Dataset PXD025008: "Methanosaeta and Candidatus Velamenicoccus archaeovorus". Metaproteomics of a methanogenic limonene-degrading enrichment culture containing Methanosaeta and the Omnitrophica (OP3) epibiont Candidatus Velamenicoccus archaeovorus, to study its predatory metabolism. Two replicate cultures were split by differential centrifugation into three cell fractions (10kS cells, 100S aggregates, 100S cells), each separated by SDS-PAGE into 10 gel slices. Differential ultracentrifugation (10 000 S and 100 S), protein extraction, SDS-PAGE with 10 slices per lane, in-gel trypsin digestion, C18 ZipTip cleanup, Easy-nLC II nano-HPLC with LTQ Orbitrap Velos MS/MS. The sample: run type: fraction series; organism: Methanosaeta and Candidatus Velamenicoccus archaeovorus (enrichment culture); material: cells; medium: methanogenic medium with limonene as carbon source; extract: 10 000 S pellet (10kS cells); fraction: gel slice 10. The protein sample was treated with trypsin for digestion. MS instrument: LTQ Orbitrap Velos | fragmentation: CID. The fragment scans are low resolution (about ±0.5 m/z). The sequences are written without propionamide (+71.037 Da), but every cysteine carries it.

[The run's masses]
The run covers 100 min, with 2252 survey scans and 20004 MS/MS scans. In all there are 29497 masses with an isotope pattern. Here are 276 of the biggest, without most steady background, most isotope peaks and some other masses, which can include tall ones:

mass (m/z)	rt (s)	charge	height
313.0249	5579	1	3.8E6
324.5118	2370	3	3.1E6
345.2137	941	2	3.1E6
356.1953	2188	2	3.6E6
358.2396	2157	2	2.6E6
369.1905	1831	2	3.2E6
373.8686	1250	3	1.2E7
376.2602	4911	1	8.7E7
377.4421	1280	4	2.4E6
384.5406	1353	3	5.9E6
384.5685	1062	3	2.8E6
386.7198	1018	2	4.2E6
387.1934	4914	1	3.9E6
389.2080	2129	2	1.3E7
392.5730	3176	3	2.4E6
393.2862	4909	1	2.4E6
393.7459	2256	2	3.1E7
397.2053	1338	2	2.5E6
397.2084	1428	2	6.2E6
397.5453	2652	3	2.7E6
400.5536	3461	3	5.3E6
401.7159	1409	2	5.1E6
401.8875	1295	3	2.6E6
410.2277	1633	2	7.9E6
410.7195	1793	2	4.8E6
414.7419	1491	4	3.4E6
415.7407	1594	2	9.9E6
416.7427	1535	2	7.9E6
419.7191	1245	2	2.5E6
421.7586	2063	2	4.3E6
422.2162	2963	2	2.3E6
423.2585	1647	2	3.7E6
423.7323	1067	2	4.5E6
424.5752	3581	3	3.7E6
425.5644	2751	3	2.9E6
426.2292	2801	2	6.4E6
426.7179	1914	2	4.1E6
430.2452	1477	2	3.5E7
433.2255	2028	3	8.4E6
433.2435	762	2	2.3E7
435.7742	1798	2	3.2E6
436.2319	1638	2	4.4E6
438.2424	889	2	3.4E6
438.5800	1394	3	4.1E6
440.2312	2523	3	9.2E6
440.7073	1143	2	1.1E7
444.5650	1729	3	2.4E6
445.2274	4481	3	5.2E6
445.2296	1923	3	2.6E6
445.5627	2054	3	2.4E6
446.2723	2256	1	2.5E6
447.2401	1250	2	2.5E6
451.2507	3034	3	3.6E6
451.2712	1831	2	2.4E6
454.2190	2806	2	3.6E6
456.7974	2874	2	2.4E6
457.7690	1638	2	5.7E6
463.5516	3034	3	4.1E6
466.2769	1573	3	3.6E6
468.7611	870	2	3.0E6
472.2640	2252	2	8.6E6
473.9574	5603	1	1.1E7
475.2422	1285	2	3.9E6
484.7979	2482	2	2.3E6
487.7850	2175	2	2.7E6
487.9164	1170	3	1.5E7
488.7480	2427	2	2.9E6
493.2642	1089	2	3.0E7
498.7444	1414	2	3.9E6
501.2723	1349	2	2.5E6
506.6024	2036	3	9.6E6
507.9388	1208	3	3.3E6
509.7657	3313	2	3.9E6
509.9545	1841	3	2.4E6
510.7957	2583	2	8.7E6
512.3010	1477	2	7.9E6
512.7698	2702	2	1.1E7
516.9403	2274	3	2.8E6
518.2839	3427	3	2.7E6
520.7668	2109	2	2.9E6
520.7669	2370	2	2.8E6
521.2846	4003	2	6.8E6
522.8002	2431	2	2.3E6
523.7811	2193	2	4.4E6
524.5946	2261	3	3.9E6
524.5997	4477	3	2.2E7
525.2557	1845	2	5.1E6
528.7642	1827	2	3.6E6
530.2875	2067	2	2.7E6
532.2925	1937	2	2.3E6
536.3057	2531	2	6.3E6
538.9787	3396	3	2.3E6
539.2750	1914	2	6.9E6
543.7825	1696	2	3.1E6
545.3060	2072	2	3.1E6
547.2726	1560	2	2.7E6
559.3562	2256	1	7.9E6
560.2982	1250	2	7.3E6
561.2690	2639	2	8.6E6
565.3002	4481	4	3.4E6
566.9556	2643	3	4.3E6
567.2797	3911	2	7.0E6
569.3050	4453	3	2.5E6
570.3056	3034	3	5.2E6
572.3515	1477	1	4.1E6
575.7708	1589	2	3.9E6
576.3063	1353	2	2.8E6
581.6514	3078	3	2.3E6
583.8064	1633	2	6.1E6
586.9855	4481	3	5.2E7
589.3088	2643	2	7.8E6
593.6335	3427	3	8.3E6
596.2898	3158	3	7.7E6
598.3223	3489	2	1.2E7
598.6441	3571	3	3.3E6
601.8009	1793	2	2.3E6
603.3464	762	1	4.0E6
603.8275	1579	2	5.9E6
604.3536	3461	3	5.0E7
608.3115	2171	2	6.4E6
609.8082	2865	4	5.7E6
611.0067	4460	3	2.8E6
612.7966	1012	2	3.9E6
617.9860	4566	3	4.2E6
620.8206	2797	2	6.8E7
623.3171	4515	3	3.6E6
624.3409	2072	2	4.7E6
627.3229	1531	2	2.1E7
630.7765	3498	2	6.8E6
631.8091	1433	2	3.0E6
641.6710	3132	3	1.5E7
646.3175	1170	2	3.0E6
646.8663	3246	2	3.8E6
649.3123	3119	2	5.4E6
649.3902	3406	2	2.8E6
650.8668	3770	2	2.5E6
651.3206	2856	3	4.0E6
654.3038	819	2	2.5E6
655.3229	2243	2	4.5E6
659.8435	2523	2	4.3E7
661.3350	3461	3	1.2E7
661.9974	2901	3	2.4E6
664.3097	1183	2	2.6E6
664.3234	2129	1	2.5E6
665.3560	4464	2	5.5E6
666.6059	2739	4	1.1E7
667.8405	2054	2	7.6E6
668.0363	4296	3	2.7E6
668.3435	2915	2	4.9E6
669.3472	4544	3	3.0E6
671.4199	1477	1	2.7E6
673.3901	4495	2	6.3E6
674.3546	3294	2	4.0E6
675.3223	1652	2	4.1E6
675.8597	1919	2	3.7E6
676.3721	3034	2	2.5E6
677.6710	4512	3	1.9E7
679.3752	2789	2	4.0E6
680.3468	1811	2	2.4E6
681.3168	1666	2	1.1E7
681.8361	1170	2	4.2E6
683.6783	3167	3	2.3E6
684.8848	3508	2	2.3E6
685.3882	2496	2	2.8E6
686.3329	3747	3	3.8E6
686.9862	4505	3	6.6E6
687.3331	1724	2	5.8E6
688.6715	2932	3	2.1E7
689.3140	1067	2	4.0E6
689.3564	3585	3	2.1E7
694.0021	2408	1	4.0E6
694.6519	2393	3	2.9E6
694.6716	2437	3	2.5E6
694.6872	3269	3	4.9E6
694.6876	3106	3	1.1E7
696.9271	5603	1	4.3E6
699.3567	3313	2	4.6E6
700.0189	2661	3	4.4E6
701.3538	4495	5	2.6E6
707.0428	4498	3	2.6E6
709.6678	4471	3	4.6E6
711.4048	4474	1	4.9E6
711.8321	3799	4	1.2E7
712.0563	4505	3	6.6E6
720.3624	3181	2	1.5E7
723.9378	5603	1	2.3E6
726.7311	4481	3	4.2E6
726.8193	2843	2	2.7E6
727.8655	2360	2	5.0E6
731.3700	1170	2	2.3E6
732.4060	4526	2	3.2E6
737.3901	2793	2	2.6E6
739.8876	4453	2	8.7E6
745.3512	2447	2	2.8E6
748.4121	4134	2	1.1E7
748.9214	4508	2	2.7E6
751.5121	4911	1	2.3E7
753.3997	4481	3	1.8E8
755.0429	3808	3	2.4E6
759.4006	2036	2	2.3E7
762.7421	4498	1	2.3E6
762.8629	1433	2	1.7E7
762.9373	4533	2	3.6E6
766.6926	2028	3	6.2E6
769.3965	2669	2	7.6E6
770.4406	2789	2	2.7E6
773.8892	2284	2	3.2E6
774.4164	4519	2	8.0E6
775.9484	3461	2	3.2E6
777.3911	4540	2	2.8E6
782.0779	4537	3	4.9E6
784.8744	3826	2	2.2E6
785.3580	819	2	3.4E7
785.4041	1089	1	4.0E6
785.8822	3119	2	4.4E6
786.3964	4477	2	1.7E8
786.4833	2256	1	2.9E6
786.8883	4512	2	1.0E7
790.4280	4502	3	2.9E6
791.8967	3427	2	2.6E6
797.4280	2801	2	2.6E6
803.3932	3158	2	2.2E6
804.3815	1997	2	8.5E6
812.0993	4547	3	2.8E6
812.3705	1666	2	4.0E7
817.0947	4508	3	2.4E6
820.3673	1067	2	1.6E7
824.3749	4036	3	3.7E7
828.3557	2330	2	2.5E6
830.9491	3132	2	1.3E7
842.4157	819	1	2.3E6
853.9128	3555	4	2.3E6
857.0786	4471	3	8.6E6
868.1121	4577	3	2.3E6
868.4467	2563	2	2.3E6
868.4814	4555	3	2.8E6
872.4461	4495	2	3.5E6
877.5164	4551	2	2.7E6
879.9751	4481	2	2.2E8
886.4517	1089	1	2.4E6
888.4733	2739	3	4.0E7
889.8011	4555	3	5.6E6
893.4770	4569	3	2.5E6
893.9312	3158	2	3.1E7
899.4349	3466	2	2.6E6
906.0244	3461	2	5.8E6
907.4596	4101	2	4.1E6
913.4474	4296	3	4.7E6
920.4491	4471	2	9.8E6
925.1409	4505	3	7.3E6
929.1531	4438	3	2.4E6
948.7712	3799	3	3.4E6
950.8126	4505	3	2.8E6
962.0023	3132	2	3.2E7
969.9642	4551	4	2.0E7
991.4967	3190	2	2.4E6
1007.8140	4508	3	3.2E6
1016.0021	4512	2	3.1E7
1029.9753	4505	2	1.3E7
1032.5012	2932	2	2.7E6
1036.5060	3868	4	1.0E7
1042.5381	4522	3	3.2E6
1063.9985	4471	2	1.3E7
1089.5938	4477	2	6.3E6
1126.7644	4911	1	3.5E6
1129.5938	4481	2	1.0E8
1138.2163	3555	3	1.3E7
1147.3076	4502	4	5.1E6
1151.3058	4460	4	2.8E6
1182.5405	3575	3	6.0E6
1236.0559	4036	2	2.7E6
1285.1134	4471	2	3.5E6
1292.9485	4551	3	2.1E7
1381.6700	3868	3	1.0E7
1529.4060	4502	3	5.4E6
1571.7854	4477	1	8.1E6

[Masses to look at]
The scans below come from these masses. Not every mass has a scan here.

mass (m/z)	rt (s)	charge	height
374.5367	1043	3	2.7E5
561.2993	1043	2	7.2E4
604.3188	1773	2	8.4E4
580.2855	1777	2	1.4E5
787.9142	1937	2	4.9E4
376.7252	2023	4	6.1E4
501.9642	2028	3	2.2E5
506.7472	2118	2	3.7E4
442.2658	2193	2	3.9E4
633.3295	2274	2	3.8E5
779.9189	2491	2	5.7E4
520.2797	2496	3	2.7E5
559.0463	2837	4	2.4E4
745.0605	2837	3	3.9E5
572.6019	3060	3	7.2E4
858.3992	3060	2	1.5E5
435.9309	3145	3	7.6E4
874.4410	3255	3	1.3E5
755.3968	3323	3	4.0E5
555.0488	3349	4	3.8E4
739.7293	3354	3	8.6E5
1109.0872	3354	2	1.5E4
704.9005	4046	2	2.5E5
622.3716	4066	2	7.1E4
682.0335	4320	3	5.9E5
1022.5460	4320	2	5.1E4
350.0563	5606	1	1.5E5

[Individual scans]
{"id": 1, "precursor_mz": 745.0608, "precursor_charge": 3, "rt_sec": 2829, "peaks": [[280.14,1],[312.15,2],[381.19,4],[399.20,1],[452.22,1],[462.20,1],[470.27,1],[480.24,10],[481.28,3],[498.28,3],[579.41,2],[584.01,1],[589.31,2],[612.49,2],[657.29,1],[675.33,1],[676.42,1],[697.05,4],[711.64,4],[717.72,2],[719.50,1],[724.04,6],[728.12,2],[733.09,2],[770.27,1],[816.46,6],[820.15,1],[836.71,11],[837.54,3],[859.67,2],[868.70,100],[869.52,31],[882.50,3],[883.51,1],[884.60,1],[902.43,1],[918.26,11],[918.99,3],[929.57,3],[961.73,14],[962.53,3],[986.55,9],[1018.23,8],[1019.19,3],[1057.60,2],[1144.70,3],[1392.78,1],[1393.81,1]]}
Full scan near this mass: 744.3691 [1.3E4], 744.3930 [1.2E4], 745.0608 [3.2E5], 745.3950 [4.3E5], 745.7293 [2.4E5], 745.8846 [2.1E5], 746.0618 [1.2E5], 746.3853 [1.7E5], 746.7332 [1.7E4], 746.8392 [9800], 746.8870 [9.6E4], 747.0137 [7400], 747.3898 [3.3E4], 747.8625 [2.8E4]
Proposed sequence: TPLSVPVM[Oxidation]PEFHPVQTPAAAK (99%)
Fragment ions: 868.70 is y16++, 961.73 is y18++, 918.26 is y17++, 480.24 is b5-H2O, 1018.23 is y19++, 711.64 is y20+++, 697.05 is y13++, 381.19 is b4-H2O, 498.28 is b5, 882.50 is y9, 481.28 is b5-H2O iso1, 579.41 is y16+++, 1057.60 is y20-H2O++, 883.51 is y9 iso1

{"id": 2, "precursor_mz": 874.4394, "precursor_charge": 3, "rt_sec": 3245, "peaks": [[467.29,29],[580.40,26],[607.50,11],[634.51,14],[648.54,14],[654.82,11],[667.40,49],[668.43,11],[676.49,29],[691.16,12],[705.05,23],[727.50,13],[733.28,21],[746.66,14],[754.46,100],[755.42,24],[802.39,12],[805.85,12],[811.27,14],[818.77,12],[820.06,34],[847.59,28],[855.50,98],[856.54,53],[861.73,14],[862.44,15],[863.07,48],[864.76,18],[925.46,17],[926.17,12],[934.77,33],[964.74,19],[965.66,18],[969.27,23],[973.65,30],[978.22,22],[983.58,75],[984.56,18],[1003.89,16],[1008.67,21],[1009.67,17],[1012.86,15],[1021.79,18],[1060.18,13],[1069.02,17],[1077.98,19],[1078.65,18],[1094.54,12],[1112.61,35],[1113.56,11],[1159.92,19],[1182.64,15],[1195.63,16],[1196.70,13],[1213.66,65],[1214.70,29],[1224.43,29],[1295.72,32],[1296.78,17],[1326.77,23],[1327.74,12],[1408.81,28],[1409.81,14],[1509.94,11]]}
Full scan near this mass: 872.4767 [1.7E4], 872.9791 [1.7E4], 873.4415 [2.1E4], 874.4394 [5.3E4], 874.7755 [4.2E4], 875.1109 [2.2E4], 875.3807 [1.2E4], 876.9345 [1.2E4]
Proposed sequence: YKVTAIGGDNYIITEQTSSLYER (99%)
Fragment ions: 754.46 is y6, 855.50 is y7, 983.58 is y8, 1213.66 is y10, 856.54 is y7 iso1, 667.40 is y5, 1112.61 is y9, 820.06 is b15++, 934.77 is b17++, 1295.72 is b12, 973.65 is y17++, 1224.43 is b22++, 467.29 is y3, 1214.70 is y10 iso1, 676.49 is b6, 1408.81 is b13, 580.40 is y4, 969.27 is b18-H2O++, 1326.77 is y11, 705.05 is b13++, 978.22 is b18++, 1077.98 is b20++, 1159.92 is b21++, 1021.79 is b19++, 984.56 is y8 iso1, 1296.78 is b12 iso1, 1195.63 is y10-H2O, 1182.64 is b11, 746.66 is b14-H2O++, 648.54 is b12++, 1409.81 is b13 iso1, 1196.70 is y10-H2O iso1, 1327.74 is y11 iso1, 668.43 is y5 iso1, 1113.56 is y9 iso1, 1509.94 is b14, 607.50 is y10++

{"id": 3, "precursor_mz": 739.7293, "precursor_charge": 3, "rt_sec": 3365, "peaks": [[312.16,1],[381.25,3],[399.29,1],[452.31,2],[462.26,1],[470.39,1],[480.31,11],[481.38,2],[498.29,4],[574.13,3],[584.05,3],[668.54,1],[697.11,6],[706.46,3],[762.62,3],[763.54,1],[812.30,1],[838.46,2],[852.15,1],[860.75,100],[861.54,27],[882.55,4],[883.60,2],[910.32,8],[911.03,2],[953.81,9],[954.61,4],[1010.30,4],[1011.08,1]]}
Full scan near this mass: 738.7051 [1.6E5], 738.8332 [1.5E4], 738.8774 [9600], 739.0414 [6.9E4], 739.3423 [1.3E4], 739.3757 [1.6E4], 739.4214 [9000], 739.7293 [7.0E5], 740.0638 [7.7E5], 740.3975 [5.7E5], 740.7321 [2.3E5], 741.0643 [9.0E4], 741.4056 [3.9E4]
Against scan 1, the neutral mass is about 15.99 Da lighter. Shared peaks include scan 1's b5, y9 and y13++. Moved by the same mass, divided by the ion's charge: scan 1's y16++ to 860.75, y16+++ to 574.13, y17++ to 910.32, y18++ to 953.81, y19++ to 1010.30.
Proposed sequence: TPLSVPVMPEFHPVQTPAAAK (90%)
Fragment ions: 860.75 is y16++, 480.31 is b5-H2O, 953.81 is y18++, 910.32 is y17++, 697.11 is y13++, 498.29 is b5, 1010.30 is y19++, 882.55 is y9, 381.25 is b4-H2O, 584.05 is y11++, 762.62 is y14++, 574.13 is y16+++, 883.60 is y9 iso1, 481.38 is b5-H2O iso1

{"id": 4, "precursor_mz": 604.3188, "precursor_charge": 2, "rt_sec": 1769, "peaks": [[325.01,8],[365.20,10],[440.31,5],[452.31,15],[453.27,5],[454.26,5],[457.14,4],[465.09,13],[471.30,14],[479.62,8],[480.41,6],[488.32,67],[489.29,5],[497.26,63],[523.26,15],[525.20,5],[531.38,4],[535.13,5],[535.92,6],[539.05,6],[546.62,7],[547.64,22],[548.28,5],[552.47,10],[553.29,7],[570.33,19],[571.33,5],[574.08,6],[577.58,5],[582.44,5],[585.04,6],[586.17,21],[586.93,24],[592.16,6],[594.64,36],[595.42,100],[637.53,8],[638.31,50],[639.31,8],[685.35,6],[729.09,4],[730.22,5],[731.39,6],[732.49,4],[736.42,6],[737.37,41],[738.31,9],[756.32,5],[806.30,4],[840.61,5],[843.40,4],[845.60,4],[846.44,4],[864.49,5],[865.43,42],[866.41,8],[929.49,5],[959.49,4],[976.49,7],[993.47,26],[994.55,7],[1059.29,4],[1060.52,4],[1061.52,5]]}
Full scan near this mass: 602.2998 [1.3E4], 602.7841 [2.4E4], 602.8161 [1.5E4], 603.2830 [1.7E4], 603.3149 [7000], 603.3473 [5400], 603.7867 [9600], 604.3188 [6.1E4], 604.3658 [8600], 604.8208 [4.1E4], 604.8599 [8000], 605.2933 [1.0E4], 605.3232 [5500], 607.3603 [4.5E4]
Proposed sequence: unidentified

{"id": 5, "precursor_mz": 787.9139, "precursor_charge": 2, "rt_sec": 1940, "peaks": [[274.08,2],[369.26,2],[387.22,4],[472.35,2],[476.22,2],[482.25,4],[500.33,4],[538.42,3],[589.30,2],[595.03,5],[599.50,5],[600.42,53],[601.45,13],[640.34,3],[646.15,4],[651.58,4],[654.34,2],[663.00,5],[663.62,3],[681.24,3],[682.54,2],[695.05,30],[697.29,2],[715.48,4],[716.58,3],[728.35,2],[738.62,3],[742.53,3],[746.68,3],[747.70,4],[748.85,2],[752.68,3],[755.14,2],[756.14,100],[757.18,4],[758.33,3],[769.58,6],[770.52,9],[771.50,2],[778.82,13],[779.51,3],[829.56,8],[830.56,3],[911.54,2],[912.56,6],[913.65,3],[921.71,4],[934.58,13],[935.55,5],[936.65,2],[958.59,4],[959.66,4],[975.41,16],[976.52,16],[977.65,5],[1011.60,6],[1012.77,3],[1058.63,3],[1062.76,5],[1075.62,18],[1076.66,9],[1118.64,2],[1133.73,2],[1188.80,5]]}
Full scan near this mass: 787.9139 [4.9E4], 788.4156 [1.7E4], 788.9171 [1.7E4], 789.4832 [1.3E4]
Proposed sequence: ADSLIVM[Oxidation]NDPSLKR (99%)
Fragment ions: 600.42 is y5, 695.05 is y12++, 1075.62 is y9, 975.41 is b9, 778.82 is prec-H2O++, 601.45 is y5 iso1, 1076.66 is y9 iso1, 829.56 is y7, 599.50 is b6, 1188.80 is y10, 715.48 is y6, 500.33 is b5, 387.22 is b4, 482.25 is b5-H2O, 830.56 is y7 iso1, 1058.63 is y9-NH3, 472.35 is a5, 728.35 is b7-H2O, 274.08 is b3, 369.26 is b4-H2O

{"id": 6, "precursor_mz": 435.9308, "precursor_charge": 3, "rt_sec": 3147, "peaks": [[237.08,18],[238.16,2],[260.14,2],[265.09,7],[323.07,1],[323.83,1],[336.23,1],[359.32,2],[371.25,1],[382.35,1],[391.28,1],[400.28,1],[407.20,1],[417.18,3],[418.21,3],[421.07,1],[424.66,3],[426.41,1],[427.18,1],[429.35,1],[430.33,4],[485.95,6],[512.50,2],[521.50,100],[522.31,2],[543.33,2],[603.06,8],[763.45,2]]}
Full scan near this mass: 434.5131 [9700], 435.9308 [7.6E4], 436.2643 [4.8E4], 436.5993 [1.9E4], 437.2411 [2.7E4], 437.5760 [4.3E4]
Proposed sequence: TYALKDAIAVLK (99%)
Fragment ions: 521.50 is y10++, 237.08 is a2, 603.06 is y11++, 265.09 is b2, 485.95 is y9++, 430.33 is y4, 763.45 is b7

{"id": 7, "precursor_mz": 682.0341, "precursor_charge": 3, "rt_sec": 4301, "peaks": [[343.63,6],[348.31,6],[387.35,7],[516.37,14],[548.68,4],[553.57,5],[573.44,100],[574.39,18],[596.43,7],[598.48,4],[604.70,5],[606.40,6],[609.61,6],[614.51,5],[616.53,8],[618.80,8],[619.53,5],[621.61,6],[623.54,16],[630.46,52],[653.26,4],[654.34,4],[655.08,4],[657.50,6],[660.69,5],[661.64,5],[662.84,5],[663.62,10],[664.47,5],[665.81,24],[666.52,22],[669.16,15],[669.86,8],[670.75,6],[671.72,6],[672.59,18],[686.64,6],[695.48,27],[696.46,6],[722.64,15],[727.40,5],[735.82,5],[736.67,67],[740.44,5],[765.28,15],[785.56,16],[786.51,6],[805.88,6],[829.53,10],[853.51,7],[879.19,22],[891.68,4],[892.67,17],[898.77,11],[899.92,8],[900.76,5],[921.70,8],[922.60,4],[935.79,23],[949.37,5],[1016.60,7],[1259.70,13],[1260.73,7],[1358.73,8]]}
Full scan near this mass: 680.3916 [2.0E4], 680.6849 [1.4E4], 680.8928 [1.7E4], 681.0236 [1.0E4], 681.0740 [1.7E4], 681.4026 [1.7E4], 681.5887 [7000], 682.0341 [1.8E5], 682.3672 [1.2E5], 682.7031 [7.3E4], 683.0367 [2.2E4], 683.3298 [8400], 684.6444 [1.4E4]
Proposed sequence: LFDGAHVLYGGEVIGEVLR (99%)
Fragment ions: 573.44 is y5, 736.67 is b14++, 630.46 is b12++, 935.79 is b18++, 879.19 is b17++, 574.39 is y5 iso1, 892.67 is y17++, 785.56 is y7, 765.28 is b15++, 516.37 is y4, 1259.70 is b12, 829.53 is b16++, 1358.73 is b13, 1016.60 is b9, 596.43 is y11++, 853.51 is b8, 387.35 is y3, 1260.73 is b12 iso1, 786.51 is y7 iso1, 348.31 is a3, 727.40 is b14-H2O++, 740.44 is b7

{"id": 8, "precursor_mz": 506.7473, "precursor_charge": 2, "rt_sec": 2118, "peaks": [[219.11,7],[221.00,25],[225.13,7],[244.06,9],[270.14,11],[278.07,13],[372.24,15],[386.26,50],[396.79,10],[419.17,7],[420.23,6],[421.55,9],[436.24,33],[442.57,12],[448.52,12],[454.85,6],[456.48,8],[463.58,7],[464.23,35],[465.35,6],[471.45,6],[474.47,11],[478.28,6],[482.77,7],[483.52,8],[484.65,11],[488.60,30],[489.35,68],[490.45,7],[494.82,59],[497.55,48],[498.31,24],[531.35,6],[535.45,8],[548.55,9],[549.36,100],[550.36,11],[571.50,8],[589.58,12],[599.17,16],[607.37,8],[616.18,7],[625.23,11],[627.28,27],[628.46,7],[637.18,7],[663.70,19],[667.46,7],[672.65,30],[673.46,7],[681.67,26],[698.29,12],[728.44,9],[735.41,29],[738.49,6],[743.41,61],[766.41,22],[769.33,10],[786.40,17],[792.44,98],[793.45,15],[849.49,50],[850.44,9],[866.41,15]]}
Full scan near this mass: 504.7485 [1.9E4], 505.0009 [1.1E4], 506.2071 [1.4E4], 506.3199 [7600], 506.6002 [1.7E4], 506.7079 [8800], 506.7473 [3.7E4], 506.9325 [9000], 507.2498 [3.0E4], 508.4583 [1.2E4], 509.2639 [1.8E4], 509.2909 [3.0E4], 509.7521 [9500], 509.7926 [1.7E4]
Proposed sequence: YGGWYPAAK (99%)
Fragment ions: 549.36 is y5, 792.44 is y7, 849.49 is y8, 386.26 is y4, 497.55 is prec-H2O++, 464.23 is b4, 735.41 is y6, 627.28 is b5, 221.00 is b2, 866.41 is b8, 793.45 is y7 iso1, 278.07 is b3, 550.36 is y5 iso1, 396.79 is y7++, 850.44 is y8 iso1, 628.46 is b5 iso1, 465.35 is b4 iso1, 531.35 is y5-H2O

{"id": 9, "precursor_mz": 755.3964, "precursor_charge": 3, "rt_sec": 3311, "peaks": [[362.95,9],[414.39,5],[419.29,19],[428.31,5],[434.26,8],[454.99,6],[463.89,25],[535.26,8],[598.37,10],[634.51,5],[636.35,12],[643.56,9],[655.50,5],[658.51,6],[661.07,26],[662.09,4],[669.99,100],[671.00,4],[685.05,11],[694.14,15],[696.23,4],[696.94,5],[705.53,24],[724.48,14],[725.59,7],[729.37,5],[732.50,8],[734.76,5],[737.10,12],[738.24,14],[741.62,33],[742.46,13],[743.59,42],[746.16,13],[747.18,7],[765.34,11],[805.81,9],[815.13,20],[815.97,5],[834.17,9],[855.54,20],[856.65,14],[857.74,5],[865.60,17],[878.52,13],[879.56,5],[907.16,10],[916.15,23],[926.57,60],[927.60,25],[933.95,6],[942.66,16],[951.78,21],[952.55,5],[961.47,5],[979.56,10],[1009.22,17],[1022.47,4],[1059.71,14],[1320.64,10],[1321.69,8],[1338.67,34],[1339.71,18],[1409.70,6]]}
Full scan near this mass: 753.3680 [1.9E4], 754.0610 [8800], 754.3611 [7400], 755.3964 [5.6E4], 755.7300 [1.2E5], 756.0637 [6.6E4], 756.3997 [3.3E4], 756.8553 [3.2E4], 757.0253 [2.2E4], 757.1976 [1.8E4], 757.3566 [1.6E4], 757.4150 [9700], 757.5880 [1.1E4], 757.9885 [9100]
Proposed sequence: RTQLVGSIAPDFTLETTADTK (99%)
Fragment ions: 669.99 is y12++, 926.57 is b9, 1338.67 is y12, 741.62 is b14-H2O++, 661.07 is y12-H2O++, 463.89 is b9++, 927.60 is b9 iso1, 705.53 is y13++, 916.15 is b17++, 951.78 is b18++, 855.54 is b8, 815.13 is b15++, 1339.71 is y12 iso1, 1009.22 is b19++, 865.60 is b16++, 942.66 is b18-H2O++, 694.14 is b13++, 856.65 is b8 iso1, 1059.71 is b20++, 724.48 is b7-H2O, 878.52 is y8, 636.35 is y6, 685.05 is b13-H2O++, 765.34 is y7, 979.56 is y9, 598.37 is b5, 907.16 is b17-H2O++, 805.81 is y15++ or b15-H2O++, 834.17 is y16++, 643.56 is b12++, 535.26 is y5, 434.26 is y4, 725.59 is b7-H2O iso1, 1409.70 is y13, 428.31 is b8++, 634.51 is b12-H2O++, 961.47 is y9-H2O, 879.56 is y8 iso1, 655.50 is b6

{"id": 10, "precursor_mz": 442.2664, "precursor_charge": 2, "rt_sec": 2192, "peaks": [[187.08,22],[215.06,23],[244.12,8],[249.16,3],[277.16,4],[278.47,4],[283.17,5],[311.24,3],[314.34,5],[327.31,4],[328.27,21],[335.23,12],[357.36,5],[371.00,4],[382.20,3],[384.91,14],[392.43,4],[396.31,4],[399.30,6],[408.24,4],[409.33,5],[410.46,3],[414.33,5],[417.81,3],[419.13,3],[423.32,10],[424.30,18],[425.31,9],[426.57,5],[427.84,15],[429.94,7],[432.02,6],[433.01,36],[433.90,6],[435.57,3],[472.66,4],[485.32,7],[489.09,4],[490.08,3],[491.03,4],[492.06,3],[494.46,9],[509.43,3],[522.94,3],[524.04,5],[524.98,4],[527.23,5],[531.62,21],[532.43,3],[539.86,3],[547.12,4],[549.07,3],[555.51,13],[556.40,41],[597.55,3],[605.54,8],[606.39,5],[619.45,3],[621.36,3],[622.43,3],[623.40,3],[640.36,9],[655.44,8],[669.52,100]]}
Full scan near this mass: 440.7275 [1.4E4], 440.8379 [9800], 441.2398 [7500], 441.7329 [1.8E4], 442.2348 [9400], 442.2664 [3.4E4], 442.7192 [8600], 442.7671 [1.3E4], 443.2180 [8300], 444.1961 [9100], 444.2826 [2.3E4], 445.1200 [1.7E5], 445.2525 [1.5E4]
Proposed sequence: DVIAQIPK (99%)
Fragment ions: 669.52 is y6, 556.40 is y5, 433.01 is prec-H2O++, 215.06 is b2, 187.08 is a2, 328.27 is b3, 384.91 is y7++, 335.23 is y6++, 640.36 is b6, 244.12 is y2, 485.32 is y4, 399.30 is b4, 357.36 is y3, 527.23 is b5, 623.40 is b6-NH3, 622.43 is b6-H2O

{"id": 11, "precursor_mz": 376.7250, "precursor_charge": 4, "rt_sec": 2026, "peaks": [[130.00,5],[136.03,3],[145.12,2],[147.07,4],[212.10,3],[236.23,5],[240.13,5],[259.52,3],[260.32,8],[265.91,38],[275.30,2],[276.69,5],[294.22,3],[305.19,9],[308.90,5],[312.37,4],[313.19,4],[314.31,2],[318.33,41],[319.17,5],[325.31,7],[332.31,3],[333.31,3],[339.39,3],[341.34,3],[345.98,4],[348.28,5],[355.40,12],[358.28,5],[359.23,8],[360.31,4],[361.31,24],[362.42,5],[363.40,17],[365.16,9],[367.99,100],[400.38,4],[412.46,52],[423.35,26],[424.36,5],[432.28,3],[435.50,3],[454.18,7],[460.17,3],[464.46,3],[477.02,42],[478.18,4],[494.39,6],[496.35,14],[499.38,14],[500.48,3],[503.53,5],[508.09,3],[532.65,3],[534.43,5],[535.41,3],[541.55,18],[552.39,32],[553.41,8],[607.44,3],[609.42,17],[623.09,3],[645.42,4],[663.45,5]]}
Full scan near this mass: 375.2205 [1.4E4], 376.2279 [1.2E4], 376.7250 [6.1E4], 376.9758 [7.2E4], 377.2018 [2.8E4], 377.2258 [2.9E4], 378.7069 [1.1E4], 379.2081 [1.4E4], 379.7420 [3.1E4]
Proposed sequence: KIASVKPVEEYLK (99%)
Fragment ions: 412.46 is b8++, 477.02 is b9++, 318.33 is b9+++, 552.39 is y4, 423.35 is y3, 361.31 is b10+++, 541.55 is b10++, 609.42 is b6-H2O, 499.38 is b5, 305.19 is b6-H2O++, 260.32 is y2, 553.41 is y4 iso1, 424.36 is y3 iso1, 400.38 is b4, 500.48 is b5 iso1

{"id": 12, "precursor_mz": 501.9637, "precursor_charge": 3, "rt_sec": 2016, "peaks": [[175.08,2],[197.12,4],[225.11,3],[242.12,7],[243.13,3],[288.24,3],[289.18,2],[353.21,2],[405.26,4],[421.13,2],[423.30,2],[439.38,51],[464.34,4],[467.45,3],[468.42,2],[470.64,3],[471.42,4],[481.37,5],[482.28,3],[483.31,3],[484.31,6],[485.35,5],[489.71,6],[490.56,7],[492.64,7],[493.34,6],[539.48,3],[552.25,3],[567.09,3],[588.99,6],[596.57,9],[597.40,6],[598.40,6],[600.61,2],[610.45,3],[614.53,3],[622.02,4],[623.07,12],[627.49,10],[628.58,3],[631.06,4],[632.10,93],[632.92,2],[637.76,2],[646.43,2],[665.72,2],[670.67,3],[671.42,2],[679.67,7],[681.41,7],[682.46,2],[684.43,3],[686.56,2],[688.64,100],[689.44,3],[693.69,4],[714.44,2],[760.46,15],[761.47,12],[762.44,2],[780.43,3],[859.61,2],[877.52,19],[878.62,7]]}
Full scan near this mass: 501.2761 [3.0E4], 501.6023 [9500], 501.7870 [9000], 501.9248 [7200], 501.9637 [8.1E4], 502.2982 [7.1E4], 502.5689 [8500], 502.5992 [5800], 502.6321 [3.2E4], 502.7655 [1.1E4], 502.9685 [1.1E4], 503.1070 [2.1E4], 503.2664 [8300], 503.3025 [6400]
Proposed sequence: KIASVKPVEEYLK (99%)
Fragment ions: 688.64 is y12++, 632.10 is y11++, 439.38 is y7++, 877.52 is y7, 623.07 is b11++ or y11-H2O++, 627.49 is b6, 596.57 is y10++, 878.62 is y7 iso1, 681.41 is y5, 481.37 is b5-H2O, 552.25 is y4, 628.58 is b6 iso1, 780.43 is y6, 423.30 is y3, 682.46 is y5 iso1

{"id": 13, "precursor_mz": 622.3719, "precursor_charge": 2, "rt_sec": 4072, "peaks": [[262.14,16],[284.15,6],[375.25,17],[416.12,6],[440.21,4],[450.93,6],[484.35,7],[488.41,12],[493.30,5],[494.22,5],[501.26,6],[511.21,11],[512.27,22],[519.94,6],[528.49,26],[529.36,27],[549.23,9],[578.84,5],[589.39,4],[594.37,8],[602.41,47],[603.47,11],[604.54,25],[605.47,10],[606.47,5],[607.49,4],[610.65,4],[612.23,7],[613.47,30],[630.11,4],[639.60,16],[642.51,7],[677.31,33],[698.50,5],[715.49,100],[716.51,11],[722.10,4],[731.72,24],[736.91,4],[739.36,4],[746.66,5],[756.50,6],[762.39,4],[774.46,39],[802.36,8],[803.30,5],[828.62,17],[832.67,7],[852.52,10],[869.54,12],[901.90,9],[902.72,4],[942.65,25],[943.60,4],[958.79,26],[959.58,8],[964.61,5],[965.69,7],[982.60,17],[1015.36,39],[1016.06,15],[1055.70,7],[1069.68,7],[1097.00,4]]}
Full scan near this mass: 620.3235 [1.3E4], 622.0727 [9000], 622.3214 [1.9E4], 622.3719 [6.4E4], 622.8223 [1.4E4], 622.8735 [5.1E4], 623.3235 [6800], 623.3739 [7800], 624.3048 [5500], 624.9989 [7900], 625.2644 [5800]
Proposed sequence: STLNILNIISR (99%)
Fragment ions: 715.49 is y6, 602.41 is y5, 613.47 is prec-H2O++, 529.36 is b5, 528.49 is y9++, 942.65 is y8, 512.27 is b5-NH3, 982.60 is b9, 828.62 is y7, 375.25 is y3, 262.14 is y2, 488.41 is y4, 869.54 is b8, 603.47 is y5 iso1, 716.51 is y6 iso1, 852.52 is b8-NH3, 965.69 is b9-NH3, 642.51 is b6, 1069.68 is b10, 1055.70 is y9, 756.50 is b7, 284.15 is b3-H2O, 416.12 is b4, 698.50 is y6-NH3, 964.61 is b9-H2O, 739.36 is b7-NH3, 943.60 is y8 iso1

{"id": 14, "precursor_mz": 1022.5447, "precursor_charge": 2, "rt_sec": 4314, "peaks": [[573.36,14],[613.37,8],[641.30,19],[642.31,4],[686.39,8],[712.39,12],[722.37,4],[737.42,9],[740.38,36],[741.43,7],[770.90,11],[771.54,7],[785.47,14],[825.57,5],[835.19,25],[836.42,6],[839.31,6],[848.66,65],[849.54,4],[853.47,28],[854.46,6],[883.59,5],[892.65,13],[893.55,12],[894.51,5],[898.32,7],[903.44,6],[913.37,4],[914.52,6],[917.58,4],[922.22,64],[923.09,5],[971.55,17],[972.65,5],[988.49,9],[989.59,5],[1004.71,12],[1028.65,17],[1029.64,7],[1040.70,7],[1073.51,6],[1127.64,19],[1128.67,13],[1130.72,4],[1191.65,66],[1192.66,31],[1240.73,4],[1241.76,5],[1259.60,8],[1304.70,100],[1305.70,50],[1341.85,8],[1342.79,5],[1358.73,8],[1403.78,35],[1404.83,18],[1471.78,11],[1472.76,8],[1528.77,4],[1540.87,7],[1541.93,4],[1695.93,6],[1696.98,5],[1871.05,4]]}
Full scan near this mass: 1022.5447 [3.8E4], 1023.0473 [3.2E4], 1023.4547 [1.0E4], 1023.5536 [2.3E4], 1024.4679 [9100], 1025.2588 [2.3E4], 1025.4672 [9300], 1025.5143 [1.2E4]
Same neutral mass as scan 7, at another charge and at about the same time. The peaks in common include that scan's b7, b8, b12, b13, y5, y7 and y17++.
Proposed sequence: LFDGAHVLYGGEVIGEVLR (99%)
Fragment ions: 1304.70 is y12, 1191.65 is y11, 1305.70 is y12 iso1, 740.38 is b7, 1403.78 is y13, 1192.66 is y11 iso1, 853.47 is b8, 835.19 is y16++, 641.30 is b6, 1404.83 is y13 iso1, 971.55 is y9, 1028.65 is y10, 785.47 is y7, 573.36 is y5, 892.65 is y17++, 712.39 is a7, 770.90 is y14++, 1471.78 is b14, 988.49 is a9, 613.37 is a6, 1259.60 is b12, 1358.73 is b13, 1472.76 is b14 iso1, 686.39 is y6, 1540.87 is y14, 1029.64 is y10 iso1, 741.43 is b7 iso1, 854.46 is b8 iso1, 914.52 is y8, 1073.51 is b10, 825.57 is a8, 883.59 is y17-H2O++, 972.65 is y9 iso1, 1541.93 is y14 iso1, 642.31 is b6 iso1, 722.37 is b7-H2O, 1528.77 is b15

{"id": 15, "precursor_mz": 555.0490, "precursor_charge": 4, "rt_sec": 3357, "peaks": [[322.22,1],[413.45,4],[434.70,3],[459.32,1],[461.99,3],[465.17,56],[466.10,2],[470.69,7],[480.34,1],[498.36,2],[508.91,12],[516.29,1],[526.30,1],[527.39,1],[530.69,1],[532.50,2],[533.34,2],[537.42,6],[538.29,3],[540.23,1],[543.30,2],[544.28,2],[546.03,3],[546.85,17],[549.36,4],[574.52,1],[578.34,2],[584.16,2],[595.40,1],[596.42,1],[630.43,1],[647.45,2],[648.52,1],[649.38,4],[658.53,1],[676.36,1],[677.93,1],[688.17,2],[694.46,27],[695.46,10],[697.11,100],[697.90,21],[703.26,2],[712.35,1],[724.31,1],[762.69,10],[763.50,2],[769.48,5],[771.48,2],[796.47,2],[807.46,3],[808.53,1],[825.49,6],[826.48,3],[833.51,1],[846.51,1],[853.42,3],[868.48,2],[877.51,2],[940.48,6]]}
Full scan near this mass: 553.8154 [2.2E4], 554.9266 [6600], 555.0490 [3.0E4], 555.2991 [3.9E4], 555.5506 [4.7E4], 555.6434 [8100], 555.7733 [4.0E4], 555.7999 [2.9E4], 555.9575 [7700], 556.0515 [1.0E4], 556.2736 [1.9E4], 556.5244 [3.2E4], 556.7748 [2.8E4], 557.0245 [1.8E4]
Same neutral mass as scan 3, in a different charge state and at about the same time. Recurring here: scan 3's b5, y13++ and y14++.
Proposed sequence: TPLSVPVMPEFHPVQTPAAAK (90%)
Fragment ions: 697.11 is y13++, 465.17 is y13+++, 694.46 is b7, 508.91 is y14+++, 762.69 is y14++, 695.46 is b7 iso1, 825.49 is b8, 826.48 is b8 iso1, 807.46 is b8-H2O, 498.36 is b5, 808.53 is b8-H2O iso1

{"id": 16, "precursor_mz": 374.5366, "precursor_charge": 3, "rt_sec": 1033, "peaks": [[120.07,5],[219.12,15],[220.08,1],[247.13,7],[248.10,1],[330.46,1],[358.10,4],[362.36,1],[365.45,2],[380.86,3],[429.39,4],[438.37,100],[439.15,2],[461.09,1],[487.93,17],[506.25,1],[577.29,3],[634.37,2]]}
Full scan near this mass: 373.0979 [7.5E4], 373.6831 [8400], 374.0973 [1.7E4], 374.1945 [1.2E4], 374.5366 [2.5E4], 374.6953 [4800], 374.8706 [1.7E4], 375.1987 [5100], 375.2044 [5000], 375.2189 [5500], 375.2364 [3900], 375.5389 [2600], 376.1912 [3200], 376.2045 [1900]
Proposed sequence: FVDTAGRVEK (90%)
Fragment ions: 438.37 is y8++, 487.93 is y9++, 219.12 is a2, 247.13 is b2, 429.39 is y8-H2O++, 358.10 is y3-NH3, 380.86 is y7++

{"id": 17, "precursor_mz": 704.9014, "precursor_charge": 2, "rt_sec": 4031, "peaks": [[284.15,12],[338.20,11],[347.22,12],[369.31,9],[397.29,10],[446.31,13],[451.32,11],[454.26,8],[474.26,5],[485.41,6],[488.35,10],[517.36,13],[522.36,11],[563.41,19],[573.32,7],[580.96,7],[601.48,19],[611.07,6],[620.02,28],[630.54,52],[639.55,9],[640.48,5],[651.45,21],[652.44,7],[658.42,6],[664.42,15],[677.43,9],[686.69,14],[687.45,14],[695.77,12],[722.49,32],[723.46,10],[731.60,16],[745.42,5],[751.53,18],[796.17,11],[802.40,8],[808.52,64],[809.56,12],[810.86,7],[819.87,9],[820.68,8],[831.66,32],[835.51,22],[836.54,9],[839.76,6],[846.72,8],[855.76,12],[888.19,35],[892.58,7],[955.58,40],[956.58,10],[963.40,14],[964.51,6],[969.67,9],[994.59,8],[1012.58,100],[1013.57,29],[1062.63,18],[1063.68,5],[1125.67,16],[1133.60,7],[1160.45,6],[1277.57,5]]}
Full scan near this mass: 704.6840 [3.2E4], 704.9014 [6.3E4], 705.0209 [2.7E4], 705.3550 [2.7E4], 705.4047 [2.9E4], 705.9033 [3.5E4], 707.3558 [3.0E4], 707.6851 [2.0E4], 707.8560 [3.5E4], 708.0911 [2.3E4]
Proposed sequence: no reliable match

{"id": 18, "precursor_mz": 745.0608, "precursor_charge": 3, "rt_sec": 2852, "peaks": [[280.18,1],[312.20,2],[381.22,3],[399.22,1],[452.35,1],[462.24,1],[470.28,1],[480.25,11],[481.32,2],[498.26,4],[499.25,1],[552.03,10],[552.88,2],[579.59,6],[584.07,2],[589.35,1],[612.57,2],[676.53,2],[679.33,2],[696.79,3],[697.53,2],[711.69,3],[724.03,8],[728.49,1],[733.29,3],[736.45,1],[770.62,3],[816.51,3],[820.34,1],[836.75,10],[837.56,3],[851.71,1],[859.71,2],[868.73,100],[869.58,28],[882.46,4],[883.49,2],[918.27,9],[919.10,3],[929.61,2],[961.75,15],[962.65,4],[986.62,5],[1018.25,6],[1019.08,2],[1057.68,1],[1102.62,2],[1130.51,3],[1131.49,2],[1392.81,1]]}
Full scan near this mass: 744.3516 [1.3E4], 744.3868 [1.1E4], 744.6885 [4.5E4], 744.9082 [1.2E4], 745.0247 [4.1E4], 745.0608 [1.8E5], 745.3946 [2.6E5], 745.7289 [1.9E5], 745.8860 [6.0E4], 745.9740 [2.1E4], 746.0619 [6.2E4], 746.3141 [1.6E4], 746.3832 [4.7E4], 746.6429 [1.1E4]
Same precursor as scan 1 and at about the same time. Shared peaks include scan 1's y9, y13++, y16++, y16+++, y17++, y18++, y19++ and y20+++.
Proposed sequence: TPLSVPVM[Oxidation]PEFHPVQTPAAAK (99%)
Fragment ions: 868.73 is y16++, 961.75 is y18++, 480.25 is b5-H2O, 918.27 is y17++, 1018.25 is y19++, 579.59 is y16+++, 882.46 is y9, 498.26 is b5, 711.69 is y20+++, 381.22 is b4-H2O, 770.62 is y14++, 696.79 is y13++, 584.07 is y11++, 312.20 is b3, 883.49 is y9 iso1, 679.33 is y19+++, 481.32 is b5-H2O iso1, 1392.81 is y13, 499.25 is b5 iso1

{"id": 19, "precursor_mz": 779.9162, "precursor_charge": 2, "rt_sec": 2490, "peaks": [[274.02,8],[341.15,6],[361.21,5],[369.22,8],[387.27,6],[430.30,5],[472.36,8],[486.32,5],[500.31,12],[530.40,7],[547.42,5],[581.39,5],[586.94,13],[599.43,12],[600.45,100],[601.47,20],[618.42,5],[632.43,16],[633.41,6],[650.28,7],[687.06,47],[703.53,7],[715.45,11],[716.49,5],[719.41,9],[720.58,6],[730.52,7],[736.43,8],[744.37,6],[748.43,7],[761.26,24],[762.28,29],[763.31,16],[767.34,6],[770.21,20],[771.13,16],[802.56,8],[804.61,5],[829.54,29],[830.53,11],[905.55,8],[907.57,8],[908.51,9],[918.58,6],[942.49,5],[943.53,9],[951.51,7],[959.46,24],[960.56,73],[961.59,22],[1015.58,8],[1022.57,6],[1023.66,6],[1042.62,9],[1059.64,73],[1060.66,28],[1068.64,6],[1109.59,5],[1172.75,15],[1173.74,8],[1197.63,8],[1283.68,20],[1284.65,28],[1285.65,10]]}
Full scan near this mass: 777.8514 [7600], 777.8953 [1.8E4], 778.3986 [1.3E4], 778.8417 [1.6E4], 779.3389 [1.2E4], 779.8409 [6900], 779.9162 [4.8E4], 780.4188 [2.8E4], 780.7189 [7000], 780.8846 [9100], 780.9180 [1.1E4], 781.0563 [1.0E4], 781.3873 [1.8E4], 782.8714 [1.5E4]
Against scan 5, this peptide measures about 16.00 Da lighter. Recurring here: that scan's b3, b4, b5, b6, y5, y6 and y7. Shifted by that mass, divided by the ion's charge: that scan's b9 to 959.46, y9 to 1059.64, y10 to 1172.75, y12++ to 687.06.
Proposed sequence: ADSLIVMNDPSLKR (99%)
Fragment ions: 600.45 is y5, 960.56 is y8, 1059.64 is y9, 687.06 is y12++, 829.54 is y7, 1060.66 is y9 iso1, 959.46 is b9, 961.59 is y8 iso1, 601.47 is y5 iso1, 1172.75 is y10, 586.94 is y10++, 500.31 is b5, 599.43 is b6, 830.53 is y7 iso1, 715.45 is y6, 1042.62 is y9-NH3, 943.53 is y8-NH3, 1173.74 is y10 iso1, 472.36 is a5, 369.22 is b4-H2O, 274.02 is b3, 730.52 is b7, 530.40 is y9++, 387.27 is b4, 744.37 is y13++, 716.49 is y6 iso1, 486.32 is y4-NH3, 581.39 is b6-H2O

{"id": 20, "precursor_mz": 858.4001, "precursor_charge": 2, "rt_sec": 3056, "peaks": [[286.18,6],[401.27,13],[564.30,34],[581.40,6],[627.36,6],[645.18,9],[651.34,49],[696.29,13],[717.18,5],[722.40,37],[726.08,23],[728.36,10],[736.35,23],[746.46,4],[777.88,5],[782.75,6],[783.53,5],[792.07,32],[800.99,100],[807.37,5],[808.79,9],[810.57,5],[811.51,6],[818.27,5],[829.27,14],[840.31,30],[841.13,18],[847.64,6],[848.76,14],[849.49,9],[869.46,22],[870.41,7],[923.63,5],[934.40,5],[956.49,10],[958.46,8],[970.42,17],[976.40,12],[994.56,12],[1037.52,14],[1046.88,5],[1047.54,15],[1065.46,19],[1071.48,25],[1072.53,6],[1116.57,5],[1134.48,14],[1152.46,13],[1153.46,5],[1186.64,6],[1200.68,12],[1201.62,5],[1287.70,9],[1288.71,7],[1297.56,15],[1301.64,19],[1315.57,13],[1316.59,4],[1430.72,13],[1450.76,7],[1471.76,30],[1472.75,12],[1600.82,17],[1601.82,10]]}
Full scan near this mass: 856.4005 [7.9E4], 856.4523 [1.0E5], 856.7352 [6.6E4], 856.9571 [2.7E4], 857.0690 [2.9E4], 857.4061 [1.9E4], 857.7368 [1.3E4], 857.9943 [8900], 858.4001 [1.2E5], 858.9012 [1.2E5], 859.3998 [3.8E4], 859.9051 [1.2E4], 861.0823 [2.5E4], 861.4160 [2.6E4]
Proposed sequence: VWETETTFASYREP (99%)
Fragment ions: 800.99 is b13++, 651.34 is y5, 722.40 is y6, 564.30 is y4, 792.07 is b13-H2O++, 1471.76 is b12, 1071.48 is y9, 736.35 is b12++, 869.46 is y7, 1301.64 is y11, 1065.46 is b9, 970.42 is y8, 1600.82 is b13, 1297.56 is b11-H2O, 1047.54 is b9-H2O, 1037.52 is a9, 1134.48 is b10-H2O, 1430.72 is y12, 1315.57 is b11, 401.27 is y3, 1152.46 is b10, 976.40 is b8-H2O, 1200.68 is y10, 1472.75 is b12 iso1, 994.56 is b8, 1601.82 is b13 iso1, 728.36 is b6-H2O, 645.18 is b5, 849.49 is prec-H2O++, 808.79 is y13++, 870.41 is y7 iso1, 627.36 is b5-H2O, 286.18 is b2, 1072.53 is y9 iso1, 1153.46 is b10 iso1, 1201.62 is y10 iso1, 746.46 is b6, 1316.59 is b11 iso1

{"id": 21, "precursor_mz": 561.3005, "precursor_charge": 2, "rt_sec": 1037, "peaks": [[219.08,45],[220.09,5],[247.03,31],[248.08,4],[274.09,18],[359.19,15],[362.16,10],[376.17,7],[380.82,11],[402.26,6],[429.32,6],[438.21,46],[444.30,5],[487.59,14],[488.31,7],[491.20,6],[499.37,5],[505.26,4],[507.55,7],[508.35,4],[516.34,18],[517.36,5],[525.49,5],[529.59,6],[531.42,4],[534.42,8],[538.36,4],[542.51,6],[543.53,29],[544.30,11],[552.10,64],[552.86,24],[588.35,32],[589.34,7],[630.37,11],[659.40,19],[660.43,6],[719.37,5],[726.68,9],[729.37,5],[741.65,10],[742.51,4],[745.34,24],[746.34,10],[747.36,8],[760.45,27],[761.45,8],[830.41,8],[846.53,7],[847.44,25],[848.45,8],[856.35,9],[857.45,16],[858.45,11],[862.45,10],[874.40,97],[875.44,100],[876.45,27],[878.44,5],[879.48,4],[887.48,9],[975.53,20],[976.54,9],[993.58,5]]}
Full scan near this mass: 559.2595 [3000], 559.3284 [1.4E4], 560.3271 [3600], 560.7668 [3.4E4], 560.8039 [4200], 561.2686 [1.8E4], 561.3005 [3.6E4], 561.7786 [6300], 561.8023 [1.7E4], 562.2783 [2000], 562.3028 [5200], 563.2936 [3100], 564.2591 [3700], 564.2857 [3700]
The same neutral mass as scan 16, in a different charge state and at about the same time. Shared peaks include that scan's b2, y7++ and y8++.
Proposed sequence: FVDTAGRVEK (99%)
Fragment ions: 875.44 is y8, 552.10 is prec-H2O++, 438.21 is y8++, 219.08 is a2, 588.35 is y5, 247.03 is b2, 876.45 is y8 iso1, 760.45 is y7, 975.53 is b9, 659.40 is y6, 516.34 is b5-H2O, 857.45 is y8-H2O, 380.82 is y7++, 362.16 is b3, 976.54 is b9 iso1, 747.36 is b7, 761.45 is y7 iso1, 846.53 is b8, 589.34 is y5 iso1, 660.43 is y6 iso1, 719.37 is a7, 729.37 is b7-H2O, 517.36 is b5-H2O iso1, 531.42 is y4

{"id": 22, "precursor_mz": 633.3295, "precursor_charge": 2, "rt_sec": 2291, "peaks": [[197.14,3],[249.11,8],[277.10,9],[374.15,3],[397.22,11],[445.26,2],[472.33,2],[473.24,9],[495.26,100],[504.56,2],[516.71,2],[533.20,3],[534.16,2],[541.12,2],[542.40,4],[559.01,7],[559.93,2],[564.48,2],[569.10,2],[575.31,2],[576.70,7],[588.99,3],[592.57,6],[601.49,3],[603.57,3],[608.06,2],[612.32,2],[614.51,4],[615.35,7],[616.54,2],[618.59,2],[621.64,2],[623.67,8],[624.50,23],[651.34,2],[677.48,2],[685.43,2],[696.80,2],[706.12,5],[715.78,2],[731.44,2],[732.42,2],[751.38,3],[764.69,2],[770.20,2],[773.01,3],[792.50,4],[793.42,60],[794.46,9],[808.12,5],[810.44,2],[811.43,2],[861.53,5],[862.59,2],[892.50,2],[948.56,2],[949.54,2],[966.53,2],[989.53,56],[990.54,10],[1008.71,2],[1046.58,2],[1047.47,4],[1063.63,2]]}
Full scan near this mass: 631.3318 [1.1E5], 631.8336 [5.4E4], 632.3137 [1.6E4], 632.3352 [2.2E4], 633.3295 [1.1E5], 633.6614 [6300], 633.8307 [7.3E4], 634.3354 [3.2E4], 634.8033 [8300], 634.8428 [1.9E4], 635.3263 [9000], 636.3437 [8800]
Proposed sequence: IYPVPGYATER (99%)
Fragment ions: 495.26 is y9++, 793.42 is y7, 989.53 is y9, 624.50 is prec-H2O++, 397.22 is y7++, 990.54 is y9 iso1, 794.46 is y7 iso1, 473.24 is b4, 277.10 is b2, 249.11 is a2, 861.53 is b8, 374.15 is b3, 445.26 is a4, 862.59 is b8 iso1

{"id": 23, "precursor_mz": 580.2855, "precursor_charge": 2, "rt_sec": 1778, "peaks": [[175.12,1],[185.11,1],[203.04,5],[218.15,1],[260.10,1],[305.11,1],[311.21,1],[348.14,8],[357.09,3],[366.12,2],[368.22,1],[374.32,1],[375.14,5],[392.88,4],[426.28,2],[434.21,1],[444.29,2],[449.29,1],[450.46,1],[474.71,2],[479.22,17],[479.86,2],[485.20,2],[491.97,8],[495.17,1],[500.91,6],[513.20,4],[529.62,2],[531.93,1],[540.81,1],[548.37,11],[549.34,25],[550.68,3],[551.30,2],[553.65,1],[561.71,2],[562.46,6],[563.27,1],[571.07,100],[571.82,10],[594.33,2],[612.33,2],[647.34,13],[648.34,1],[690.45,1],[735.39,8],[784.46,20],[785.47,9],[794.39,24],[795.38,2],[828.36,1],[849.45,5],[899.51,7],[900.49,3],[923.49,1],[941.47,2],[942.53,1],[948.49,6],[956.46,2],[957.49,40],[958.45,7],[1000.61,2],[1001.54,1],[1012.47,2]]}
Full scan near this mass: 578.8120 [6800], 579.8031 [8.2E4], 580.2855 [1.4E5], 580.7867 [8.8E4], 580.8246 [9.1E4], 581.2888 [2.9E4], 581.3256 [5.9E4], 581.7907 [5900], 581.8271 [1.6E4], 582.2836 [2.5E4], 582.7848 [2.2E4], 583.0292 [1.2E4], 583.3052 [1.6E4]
Proposed sequence: TTYFVNETGK (99%)
Fragment ions: 571.07 is prec-H2O++, 957.49 is y8, 794.39 is y7, 479.22 is y8++, 647.34 is y6, 548.37 is y5, 348.14 is b3-H2O, 958.45 is y8 iso1, 203.04 is b2, 513.20 is b4, 795.38 is y7 iso1, 612.33 is b5, 485.20 is a4, 648.34 is y6 iso1

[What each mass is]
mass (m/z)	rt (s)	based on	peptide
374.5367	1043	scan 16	FVDTAGRVEK
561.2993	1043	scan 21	FVDTAGRVEK
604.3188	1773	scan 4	no label
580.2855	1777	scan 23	TTYFVNETGK
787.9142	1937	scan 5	ADSLIVM[Oxidation]NDPSLKR
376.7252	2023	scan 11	KIASVKPVEEYLK
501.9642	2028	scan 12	KIASVKPVEEYLK
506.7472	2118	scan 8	YGGWYPAAK
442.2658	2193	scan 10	DVIAQIPK
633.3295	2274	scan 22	IYPVPGYATER
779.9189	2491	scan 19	ADSLIVMNDPSLKR
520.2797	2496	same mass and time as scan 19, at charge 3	ADSLIVMNDPSLKR
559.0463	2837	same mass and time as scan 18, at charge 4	TPLSVPVM[Oxidation]PEFHPVQTPAAAK
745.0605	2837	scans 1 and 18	TPLSVPVM[Oxidation]PEFHPVQTPAAAK
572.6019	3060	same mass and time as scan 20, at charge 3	VWETETTFASYREP
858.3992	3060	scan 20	VWETETTFASYREP
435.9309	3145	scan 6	TYALKDAIAVLK
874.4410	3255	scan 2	YKVTAIGGDNYIITEQTSSLYER
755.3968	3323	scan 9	RTQLVGSIAPDFTLETTADTK
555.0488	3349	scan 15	TPLSVPVMPEFHPVQTPAAAK
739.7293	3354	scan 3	TPLSVPVMPEFHPVQTPAAAK
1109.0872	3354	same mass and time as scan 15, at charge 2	TPLSVPVMPEFHPVQTPAAAK
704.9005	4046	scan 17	no label
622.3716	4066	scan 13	STLNILNIISR
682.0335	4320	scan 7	LFDGAHVLYGGEVIGEVLR
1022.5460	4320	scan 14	LFDGAHVLYGGEVIGEVLR
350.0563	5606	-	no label